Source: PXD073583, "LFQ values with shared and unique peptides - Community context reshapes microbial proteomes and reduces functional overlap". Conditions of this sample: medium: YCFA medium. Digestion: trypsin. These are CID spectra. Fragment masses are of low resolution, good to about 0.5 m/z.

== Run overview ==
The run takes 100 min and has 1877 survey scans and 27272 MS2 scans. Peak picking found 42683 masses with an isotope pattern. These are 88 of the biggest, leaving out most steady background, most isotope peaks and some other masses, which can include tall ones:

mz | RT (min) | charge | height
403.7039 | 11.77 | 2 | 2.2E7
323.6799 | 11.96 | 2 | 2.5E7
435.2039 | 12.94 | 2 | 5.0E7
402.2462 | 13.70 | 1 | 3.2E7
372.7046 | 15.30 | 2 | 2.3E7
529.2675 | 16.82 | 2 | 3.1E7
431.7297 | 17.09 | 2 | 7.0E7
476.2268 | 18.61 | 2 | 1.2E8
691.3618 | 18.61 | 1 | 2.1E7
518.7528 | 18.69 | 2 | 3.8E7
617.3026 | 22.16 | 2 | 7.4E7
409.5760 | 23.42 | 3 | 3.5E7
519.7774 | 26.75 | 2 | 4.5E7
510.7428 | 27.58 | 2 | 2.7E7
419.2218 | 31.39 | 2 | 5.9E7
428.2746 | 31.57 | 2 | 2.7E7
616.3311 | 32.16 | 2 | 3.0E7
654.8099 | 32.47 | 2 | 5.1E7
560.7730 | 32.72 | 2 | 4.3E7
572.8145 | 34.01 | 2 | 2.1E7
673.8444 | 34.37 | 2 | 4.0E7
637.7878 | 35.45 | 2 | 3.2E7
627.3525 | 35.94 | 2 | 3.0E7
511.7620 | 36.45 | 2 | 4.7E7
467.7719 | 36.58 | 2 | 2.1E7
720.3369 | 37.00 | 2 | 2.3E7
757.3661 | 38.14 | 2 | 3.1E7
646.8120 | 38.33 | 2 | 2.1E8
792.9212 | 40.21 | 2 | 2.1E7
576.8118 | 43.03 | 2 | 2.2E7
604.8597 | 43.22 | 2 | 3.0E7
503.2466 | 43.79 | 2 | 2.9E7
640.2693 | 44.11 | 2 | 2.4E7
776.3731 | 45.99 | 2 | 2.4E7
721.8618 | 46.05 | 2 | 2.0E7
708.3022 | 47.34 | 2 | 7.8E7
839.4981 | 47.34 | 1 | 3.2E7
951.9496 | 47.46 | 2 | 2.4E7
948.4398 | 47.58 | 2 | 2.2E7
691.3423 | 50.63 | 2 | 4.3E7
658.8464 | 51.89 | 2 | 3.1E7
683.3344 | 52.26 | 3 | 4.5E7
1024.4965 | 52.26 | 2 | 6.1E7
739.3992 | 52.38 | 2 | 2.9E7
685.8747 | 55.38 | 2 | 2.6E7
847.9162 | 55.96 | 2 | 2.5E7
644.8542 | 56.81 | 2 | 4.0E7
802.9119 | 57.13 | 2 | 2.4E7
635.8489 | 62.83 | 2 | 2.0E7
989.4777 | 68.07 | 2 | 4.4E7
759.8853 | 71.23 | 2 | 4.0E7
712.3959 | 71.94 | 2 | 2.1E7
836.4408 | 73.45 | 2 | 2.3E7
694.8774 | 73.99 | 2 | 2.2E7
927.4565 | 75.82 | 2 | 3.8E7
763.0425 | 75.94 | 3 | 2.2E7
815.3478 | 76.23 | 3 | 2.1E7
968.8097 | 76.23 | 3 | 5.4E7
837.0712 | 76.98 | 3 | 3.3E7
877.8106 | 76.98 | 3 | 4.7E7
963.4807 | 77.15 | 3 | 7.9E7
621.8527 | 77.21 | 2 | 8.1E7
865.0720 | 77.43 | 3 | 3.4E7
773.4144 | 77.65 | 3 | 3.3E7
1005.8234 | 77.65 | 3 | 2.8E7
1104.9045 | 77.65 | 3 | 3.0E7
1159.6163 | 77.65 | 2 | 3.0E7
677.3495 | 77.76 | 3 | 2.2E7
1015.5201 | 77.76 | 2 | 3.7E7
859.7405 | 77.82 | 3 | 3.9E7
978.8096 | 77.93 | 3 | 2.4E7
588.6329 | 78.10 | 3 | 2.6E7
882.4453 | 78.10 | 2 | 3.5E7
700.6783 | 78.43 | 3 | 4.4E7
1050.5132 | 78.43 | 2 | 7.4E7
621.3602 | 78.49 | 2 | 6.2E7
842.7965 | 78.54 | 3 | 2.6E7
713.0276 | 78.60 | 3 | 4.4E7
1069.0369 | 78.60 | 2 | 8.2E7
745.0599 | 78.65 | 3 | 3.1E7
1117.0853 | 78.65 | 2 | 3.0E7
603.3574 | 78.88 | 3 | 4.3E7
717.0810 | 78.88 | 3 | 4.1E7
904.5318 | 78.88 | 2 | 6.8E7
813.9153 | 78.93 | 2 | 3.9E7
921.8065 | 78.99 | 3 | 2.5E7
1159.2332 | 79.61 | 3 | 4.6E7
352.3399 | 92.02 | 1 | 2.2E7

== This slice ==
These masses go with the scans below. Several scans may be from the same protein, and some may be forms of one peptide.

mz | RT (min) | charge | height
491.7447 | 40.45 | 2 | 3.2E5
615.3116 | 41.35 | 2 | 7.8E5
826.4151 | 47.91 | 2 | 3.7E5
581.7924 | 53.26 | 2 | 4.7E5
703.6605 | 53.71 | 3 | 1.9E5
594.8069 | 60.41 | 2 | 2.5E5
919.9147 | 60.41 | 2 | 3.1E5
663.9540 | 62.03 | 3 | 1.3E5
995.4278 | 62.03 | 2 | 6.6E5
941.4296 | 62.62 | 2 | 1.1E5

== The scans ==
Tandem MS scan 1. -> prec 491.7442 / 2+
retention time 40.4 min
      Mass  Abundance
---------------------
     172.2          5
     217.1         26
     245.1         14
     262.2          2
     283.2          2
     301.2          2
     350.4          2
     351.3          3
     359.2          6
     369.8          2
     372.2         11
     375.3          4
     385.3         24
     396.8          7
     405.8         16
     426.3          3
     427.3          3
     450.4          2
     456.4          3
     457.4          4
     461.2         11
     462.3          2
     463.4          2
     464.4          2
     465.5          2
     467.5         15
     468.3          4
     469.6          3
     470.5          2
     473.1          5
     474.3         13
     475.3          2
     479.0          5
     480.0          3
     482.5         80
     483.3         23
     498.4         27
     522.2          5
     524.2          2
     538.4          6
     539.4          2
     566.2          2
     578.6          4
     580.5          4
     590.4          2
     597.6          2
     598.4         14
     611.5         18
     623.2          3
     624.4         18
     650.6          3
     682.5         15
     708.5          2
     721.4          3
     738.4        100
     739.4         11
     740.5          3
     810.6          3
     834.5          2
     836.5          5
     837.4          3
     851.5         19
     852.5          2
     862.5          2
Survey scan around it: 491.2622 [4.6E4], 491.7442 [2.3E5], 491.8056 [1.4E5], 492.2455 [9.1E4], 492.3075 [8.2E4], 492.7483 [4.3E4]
Possible sequences:
* MLNYWQK | high, 99%
Peak assignments: {"a2": 217.1, "b2": 245.1, "b3": 359.2, "y6²⁺": 426.3, "y3": 461.2, "y3 M+1": 462.3, "precursor-H2O²⁺": 482.5, "y4": 624.4, "b5": 708.5, "y5-NH3": 721.4, "y5": 738.4, "y5 M+1": 739.4, "y6-NH3": 834.5, "b6": 836.5, "b6 M+1": 837.4, "y6": 851.5, "y6 M+1": 852.5}

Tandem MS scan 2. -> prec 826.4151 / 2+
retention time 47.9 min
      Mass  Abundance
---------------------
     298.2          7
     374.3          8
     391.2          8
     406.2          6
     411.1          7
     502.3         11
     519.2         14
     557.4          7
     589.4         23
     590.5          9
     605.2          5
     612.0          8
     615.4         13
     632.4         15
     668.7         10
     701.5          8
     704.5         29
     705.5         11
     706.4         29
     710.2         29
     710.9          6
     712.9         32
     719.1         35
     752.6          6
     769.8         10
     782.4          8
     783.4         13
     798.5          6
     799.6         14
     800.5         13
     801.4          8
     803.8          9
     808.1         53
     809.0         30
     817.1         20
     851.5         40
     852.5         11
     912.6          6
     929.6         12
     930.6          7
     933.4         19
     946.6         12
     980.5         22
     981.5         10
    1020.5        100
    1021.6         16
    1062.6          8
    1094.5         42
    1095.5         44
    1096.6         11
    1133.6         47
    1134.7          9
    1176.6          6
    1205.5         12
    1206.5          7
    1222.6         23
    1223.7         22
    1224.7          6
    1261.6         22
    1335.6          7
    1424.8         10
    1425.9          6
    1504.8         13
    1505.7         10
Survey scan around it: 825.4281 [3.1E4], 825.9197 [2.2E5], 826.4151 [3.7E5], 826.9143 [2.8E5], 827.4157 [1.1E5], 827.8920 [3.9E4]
Possible sequences:
* LTTLQNEFDSQNIK selected as M+1 | fairly high, 85%
Peak assignments: {"b3-H2O": 298.2, "y3": 374.3, "y4": 502.3, "b5": 557.4, "y5": 589.4, "y5 M+1": 590.5, "y10²⁺": 612.0, "y11²⁺": 668.7, "y6": 704.5, "y6 M+1": 705.5, "y12²⁺": 719.1, "b7-H2O": 782.4, "b7-NH3": 783.4, "b7": 800.5, "b7 M+1": 801.4, "precursor-H2O²⁺": 817.1, "y7": 851.5, "y7 M+1": 852.5, "b8-H2O": 929.6, "y8": 980.5, "y8 M+1": 981.5, "b9": 1062.6, "y9": 1094.5, "y10": 1222.6, "y10 M+1": 1223.7, "y11": 1335.6, "b13": 1504.8, "b13 M+1": 1505.7}

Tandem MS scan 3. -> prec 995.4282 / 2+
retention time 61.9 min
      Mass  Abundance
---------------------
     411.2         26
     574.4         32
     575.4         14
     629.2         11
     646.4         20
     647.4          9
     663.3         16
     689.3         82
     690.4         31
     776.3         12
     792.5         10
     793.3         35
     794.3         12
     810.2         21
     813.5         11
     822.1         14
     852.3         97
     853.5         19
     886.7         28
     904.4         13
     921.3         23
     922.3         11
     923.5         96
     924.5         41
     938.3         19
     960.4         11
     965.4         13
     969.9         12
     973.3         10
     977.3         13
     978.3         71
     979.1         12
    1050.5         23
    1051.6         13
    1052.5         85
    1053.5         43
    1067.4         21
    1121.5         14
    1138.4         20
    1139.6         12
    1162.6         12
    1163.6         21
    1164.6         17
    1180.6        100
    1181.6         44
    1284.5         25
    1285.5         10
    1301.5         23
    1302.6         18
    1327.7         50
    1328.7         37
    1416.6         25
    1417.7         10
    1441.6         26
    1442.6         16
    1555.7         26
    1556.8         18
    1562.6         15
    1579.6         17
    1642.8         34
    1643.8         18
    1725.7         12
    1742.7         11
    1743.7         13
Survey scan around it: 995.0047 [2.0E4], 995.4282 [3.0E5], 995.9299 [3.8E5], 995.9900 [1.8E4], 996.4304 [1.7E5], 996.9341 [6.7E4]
Possible sequences:
* AFESNNFQEAYDYYTK | high, 99%
Peak assignments: {"y3": 411.2, "y4": 574.4, "y4 M+1": 575.4, "b6-NH3": 646.4, "b6-NH3 M+1": 647.4, "b6": 663.3, "y5": 689.3, "y5 M+1": 690.4, "b7-H2O": 792.5, "b7-NH3": 793.3, "b7-NH3 M+1": 794.3, "y13²⁺": 822.1, "y6": 852.3, "y6 M+1": 853.5, "y14²⁺": 886.7, "b8-NH3": 921.3, "b8-NH3 M+1": 922.3, "y7": 923.5, "y7 M+1": 924.5, "b9-NH3": 1050.5, "b9-NH3 M+1": 1051.6, "y8": 1052.5, "y8 M+1": 1053.5, "b9": 1067.4, "b10-NH3": 1121.5, "b10": 1138.4, "b10 M+1": 1139.6, "y9": 1180.6, "y9 M+1": 1181.6, "b11-NH3": 1284.5, "b11-NH3 M+1": 1285.5, "b11": 1301.5, "b11 M+1": 1302.6, "y10": 1327.7, "y10 M+1": 1328.7, "b12": 1416.6, "b12 M+1": 1417.7, "y11": 1441.6, "y11 M+1": 1442.6, "y12": 1555.7, "y12 M+1": 1556.8, "b13-NH3": 1562.6, "b13": 1579.6, "y13": 1642.8, "y13 M+1": 1643.8, "b14-NH3": 1725.7, "b14": 1742.7, "b14 M+1": 1743.7}

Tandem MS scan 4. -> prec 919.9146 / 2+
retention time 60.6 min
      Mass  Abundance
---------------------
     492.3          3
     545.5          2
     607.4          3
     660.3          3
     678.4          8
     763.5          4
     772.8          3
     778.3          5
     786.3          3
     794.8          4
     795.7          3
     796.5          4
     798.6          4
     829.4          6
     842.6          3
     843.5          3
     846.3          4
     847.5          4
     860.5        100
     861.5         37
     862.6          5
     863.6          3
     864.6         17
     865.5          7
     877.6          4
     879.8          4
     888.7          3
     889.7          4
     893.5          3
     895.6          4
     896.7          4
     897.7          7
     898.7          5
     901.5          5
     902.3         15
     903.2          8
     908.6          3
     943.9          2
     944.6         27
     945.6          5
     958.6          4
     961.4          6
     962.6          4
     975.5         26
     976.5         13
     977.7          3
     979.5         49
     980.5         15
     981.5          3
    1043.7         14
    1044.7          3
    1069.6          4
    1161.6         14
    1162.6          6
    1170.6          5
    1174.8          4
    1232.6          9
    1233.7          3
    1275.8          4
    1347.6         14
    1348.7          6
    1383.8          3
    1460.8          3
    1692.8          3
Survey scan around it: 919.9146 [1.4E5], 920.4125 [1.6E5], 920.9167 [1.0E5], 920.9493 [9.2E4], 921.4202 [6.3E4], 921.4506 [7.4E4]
Possible sequences:
* YSQIDAWDPPQEFDK | high, 99%
Peak assignments: {"b4": 492.3, "b5": 607.4, "b6": 678.4, "y6": 763.5, "y7": 860.5, "y7 M+1": 861.5, "b7": 864.6, "b7 M+1": 865.5, "b8-H2O": 961.4, "y8": 975.5, "y8 M+1": 976.5, "b8": 979.5, "b8 M+1": 980.5, "y9": 1161.6, "y9 M+1": 1162.6, "y10": 1232.6, "y10 M+1": 1233.7, "y11": 1347.6, "y11 M+1": 1348.7, "y12": 1460.8, "b14": 1692.8}

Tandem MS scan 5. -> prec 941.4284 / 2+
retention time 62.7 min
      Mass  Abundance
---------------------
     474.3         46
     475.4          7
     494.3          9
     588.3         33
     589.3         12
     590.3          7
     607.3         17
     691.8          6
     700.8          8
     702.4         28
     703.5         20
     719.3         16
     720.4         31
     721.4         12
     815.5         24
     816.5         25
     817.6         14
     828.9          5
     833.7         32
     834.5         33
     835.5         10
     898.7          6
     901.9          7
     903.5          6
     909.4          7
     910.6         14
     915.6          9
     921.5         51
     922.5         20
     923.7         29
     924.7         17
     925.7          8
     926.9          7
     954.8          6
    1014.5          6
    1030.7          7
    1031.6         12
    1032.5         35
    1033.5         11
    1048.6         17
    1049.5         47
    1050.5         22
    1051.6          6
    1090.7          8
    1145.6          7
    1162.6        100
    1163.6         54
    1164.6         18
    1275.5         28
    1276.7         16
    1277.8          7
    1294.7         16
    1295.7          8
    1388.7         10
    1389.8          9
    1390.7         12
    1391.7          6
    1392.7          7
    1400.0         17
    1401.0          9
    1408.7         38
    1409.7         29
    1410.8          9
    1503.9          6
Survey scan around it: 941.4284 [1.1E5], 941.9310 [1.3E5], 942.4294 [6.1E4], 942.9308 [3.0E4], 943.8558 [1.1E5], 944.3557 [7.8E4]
Possible sequences:
* NTYDLIIQSDMNPDDK | high, 99%
Peak assignments: {"y4": 474.3, "y4 M+1": 475.4, "b4": 494.3, "y5": 588.3, "b5": 607.3, "y6-NH3 or b6-H2O": 702.4, "y6": 719.3, "b6": 720.4, "b6 M+1": 721.4, "b7-H2O": 815.5, "b7-NH3": 816.5, "b7-NH3 M+1": 817.6, "b7 or y14²⁺": 833.7, "y7": 834.5, "y7 M+1": 835.5, "y8-H2O": 903.5, "y8": 921.5, "y8 M+1": 922.5, "b9-H2O": 1030.7, "b9-NH3": 1031.6, "b9": 1048.6, "y9": 1049.5, "y9 M+1": 1050.5, "y10": 1162.6, "y11": 1275.5, "b11": 1294.7, "b11 M+1": 1295.7, "y12": 1388.7, "y12 M+1": 1389.8, "b12-H2O": 1390.7, "b12": 1408.7, "b12 M+1": 1409.7, "y13": 1503.9}

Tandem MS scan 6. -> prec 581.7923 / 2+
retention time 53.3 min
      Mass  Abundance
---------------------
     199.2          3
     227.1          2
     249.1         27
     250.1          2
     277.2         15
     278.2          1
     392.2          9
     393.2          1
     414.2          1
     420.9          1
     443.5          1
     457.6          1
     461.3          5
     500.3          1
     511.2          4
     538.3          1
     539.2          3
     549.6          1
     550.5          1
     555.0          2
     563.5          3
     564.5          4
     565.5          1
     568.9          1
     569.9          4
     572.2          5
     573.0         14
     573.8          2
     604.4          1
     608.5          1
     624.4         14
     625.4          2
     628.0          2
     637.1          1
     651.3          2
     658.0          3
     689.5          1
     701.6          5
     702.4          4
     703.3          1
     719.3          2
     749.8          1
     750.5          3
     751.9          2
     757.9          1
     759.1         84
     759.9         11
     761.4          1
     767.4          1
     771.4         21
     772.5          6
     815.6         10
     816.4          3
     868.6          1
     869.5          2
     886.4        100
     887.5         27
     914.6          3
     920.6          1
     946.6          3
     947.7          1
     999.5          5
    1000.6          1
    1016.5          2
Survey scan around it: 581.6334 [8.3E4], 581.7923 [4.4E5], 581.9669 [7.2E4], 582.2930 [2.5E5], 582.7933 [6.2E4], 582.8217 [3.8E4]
Possible sequences:
* YLDFYNTVK | high, 99%
Peak assignments: {"a2": 249.1, "b2": 277.2, "b3": 392.2, "b3 M+1": 393.2, "y4": 461.3, "a4": 511.2, "b4": 539.2, "precursor-H2O²⁺": 573.0, "y5": 624.4, "y5 M+1": 625.4, "y6": 771.4, "y6 M+1": 772.5, "b6": 816.4, "y7": 886.4, "y7 M+1": 887.5}

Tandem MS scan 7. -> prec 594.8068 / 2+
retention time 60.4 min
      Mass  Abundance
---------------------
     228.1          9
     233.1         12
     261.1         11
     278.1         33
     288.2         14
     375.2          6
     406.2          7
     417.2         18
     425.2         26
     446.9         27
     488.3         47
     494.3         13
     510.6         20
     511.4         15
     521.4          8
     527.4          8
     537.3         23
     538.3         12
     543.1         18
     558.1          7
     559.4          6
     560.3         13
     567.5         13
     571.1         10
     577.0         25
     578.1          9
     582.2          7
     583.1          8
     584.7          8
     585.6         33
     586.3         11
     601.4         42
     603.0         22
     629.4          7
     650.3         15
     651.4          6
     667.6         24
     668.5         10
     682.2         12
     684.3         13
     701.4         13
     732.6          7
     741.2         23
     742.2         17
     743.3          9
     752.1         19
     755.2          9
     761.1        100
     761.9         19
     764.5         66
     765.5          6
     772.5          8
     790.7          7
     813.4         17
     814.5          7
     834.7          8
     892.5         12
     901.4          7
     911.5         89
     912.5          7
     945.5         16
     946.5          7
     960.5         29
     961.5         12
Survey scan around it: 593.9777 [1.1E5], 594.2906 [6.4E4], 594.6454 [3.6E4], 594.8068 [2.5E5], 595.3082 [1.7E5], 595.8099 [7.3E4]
Possible sequences:
* YNFYLAEIR | high, 99%
Peak assignments: {"b2-NH3": 261.1, "b2": 278.1, "y2": 288.2, "y3": 417.2, "b3": 425.2, "y4": 488.3, "a4": 560.3, "b4-NH3": 571.1, "precursor-H2O²⁺": 585.6, "y5": 601.4, "b5-NH3": 684.3, "b5": 701.4, "y6": 764.5, "y6 M+1": 765.5, "b6": 772.5, "b7": 901.4, "y7": 911.5, "y7 M+1": 912.5}

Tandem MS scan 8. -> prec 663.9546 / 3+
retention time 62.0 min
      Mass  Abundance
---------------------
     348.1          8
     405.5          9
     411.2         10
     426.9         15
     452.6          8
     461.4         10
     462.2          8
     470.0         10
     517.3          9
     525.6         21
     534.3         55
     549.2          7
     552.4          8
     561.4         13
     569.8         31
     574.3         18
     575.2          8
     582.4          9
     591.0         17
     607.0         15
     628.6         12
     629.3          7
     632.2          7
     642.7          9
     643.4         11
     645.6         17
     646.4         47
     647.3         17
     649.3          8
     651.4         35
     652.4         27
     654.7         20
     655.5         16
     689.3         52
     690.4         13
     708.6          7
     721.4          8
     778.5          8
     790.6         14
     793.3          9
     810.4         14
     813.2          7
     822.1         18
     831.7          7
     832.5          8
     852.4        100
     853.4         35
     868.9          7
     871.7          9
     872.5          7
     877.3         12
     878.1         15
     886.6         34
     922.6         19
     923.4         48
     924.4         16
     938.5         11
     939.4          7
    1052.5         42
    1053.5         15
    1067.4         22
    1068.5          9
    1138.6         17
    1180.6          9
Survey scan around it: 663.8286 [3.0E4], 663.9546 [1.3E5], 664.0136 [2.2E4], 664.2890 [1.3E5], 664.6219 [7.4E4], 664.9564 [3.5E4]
The same neutral mass as scan 3, at another charge and at about the same time. Recurring here: that scan's y4, y5, y6, y7, y8, y9, y13²⁺ and y14²⁺.
Possible sequences:
* AFESNNFQEAYDYYTK | high, 99%
Peak assignments: {"b3": 348.1, "y3": 411.2, "y6²⁺": 426.9, "b8²⁺": 470.0, "b9²⁺": 534.3, "b5": 549.2, "b10²⁺": 569.8, "y4": 574.3, "y4 M+1": 575.2, "y9²⁺": 591.0, "b11²⁺": 651.4, "y5": 689.3, "y5 M+1": 690.4, "y11²⁺": 721.4, "y12²⁺": 778.5, "b13²⁺": 790.6, "b7-NH3": 793.3, "b7": 810.4, "y13²⁺": 822.1, "y6": 852.4, "y6 M+1": 853.4, "y14²⁺": 886.6, "b15²⁺": 922.6, "y7": 923.4, "y7 M+1": 924.4, "b8": 938.5, "b8 M+1": 939.4, "y8": 1052.5, "y8 M+1": 1053.5, "b9": 1067.4, "b9 M+1": 1068.5, "b10": 1138.6, "y9": 1180.6}

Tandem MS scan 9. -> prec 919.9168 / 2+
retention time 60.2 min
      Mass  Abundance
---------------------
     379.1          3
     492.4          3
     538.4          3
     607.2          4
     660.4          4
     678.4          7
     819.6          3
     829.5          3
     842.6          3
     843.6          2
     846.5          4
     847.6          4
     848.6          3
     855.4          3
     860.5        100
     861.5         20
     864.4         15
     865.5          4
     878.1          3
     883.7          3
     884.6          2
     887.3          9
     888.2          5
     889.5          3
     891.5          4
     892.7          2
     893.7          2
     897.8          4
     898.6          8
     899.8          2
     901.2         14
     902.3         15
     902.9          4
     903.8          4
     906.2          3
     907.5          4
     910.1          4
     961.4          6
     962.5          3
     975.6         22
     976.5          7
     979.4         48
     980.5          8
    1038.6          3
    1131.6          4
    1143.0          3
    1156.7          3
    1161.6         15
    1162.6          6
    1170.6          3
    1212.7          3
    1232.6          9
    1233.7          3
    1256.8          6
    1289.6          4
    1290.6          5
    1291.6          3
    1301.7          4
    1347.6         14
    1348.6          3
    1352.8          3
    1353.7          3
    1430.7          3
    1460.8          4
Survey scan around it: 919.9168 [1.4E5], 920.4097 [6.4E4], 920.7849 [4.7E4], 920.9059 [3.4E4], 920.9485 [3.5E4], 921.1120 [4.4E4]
The same precursor as scan 4 and at about the same time. Recurring here: that scan's b7, b8, y7, y8, y9, y10, y11 and y12.
Possible sequences:
* YSQIDAWDPPQEFDK | high, 99%
Peak assignments: {"b3": 379.1, "b4": 492.4, "y4": 538.4, "b5": 607.2, "b6-H2O": 660.4, "b6": 678.4, "b7-H2O": 846.5, "y7": 860.5, "y7 M+1": 861.5, "b7": 864.4, "b7 M+1": 865.5, "b8-H2O": 961.4, "y8": 975.6, "y8 M+1": 976.5, "b8": 979.4, "b8 M+1": 980.5, "y9": 1161.6, "y9 M+1": 1162.6, "y10": 1232.6, "y10 M+1": 1233.7, "b11": 1301.7, "y11": 1347.6, "y11 M+1": 1348.6, "b12": 1430.7, "y12": 1460.8}

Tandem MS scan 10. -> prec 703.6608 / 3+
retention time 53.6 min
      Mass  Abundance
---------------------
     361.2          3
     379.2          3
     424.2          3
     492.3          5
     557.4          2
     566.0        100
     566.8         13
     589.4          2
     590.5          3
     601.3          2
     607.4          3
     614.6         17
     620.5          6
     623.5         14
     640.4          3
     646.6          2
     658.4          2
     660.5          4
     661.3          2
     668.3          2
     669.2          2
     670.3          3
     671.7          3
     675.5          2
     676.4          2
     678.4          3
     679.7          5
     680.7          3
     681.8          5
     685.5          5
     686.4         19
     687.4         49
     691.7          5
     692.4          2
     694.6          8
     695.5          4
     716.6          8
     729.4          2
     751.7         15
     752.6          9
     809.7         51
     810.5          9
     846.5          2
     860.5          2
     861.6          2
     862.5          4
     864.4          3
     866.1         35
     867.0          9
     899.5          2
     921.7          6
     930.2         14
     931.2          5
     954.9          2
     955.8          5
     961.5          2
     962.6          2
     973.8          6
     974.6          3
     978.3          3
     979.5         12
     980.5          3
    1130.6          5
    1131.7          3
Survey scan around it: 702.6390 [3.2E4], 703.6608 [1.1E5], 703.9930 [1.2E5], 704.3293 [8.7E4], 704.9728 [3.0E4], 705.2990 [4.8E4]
Against scan 9, this peptide measures about 270.14 Da heavier. Recurring here: that scan's b3, b4, b5, b6, b7 and b8. Shifted by that mass: scan 9's y7 to 1130.6 (y9 here).
Possible sequences:
* YSQIDAWDPPQEFDKNR | high, 99%
Peak assignments: {"b3-H2O": 361.2, "b3": 379.2, "b4": 492.3, "y9²⁺": 566.0, "b5-H2O": 589.4, "b5": 607.4, "y10-H2O²⁺ or y15-H2O³⁺": 614.6, "y10²⁺": 623.5, "b6": 678.4, "y11²⁺": 716.6, "y12²⁺": 751.7, "y13²⁺": 809.7, "b7": 864.4, "y14²⁺": 866.1, "y15²⁺": 930.2, "b8": 979.5, "b8 M+1": 980.5, "y9": 1130.6, "y9 M+1": 1131.7}

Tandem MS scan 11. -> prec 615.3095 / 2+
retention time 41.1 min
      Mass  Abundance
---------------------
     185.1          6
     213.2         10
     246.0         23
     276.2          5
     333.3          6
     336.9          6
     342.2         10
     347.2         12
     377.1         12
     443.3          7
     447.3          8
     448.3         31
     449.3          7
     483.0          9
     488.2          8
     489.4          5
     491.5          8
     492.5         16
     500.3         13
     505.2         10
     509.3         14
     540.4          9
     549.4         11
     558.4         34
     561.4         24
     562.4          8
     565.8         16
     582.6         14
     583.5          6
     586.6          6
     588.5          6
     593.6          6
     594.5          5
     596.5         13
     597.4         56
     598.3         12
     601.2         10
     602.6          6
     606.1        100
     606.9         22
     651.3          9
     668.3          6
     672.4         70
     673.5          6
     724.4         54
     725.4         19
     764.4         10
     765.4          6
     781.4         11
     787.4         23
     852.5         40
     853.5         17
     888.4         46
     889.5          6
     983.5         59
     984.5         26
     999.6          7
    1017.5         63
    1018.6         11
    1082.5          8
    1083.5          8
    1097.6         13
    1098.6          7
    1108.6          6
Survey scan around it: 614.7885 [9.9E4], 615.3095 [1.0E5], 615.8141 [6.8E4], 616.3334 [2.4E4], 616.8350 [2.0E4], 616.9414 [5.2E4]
Possible sequences:
* VLETDPQNWK | high, 99%
Peak assignments: {"a2": 185.1, "b2": 213.2, "y2": 333.3, "y5²⁺": 336.9, "b3": 342.2, "b4": 443.3, "y3": 447.3, "y8-H2O²⁺": 500.3, "y8²⁺": 509.3, "b5-H2O": 540.4, "b5": 558.4, "y9²⁺": 565.8, "precursor-H2O²⁺": 606.1, "y5": 672.4, "y5 M+1": 673.5, "y6": 787.4, "y7": 888.4, "y7 M+1": 889.5, "y8-H2O": 999.6, "y8": 1017.5, "y8 M+1": 1018.6, "b9": 1083.5}

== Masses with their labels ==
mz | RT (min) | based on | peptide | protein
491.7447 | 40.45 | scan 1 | MLNYWQK | Uncharacterized protein (A0A1M6FI93)
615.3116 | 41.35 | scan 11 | VLETDPQNWK | Uncharacterized protein (A0A1M6FI93)
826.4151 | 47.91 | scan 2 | LTTLQNEFDSQNIK selected as M+1 | Uncharacterized protein (A0A1M6FI93)
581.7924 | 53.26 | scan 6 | YLDFYNTVK | Uncharacterized protein (A0A1M6FI93)
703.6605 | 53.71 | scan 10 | YSQIDAWDPPQEFDKNR | Uncharacterized protein (A0A1M6FI93)
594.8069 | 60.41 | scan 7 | YNFYLAEIR | Uncharacterized protein (A0A1M6FI93)
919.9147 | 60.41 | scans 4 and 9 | YSQIDAWDPPQEFDK | Uncharacterized protein (A0A1M6FI93)
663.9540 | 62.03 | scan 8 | AFESNNFQEAYDYYTK | Uncharacterized protein (A0A1M6FI93)
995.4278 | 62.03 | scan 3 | AFESNNFQEAYDYYTK | Uncharacterized protein (A0A1M6FI93)
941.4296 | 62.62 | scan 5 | NTYDLIIQSDMNPDDK | Uncharacterized protein (A0A1M6FI93)

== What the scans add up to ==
- Scans 1, 2, 3, 4, 5, 6, 7, 8, 9, 10 and 11: 9 peptides of Uncharacterized protein (SAMN02745229_03920, A0A1M6FI93, Butyrivibrio fibrisolvens). These scans cover residues 64-89, 109-133, 250-258, 269-285, 289-295 and 331-344 of its 464 residues.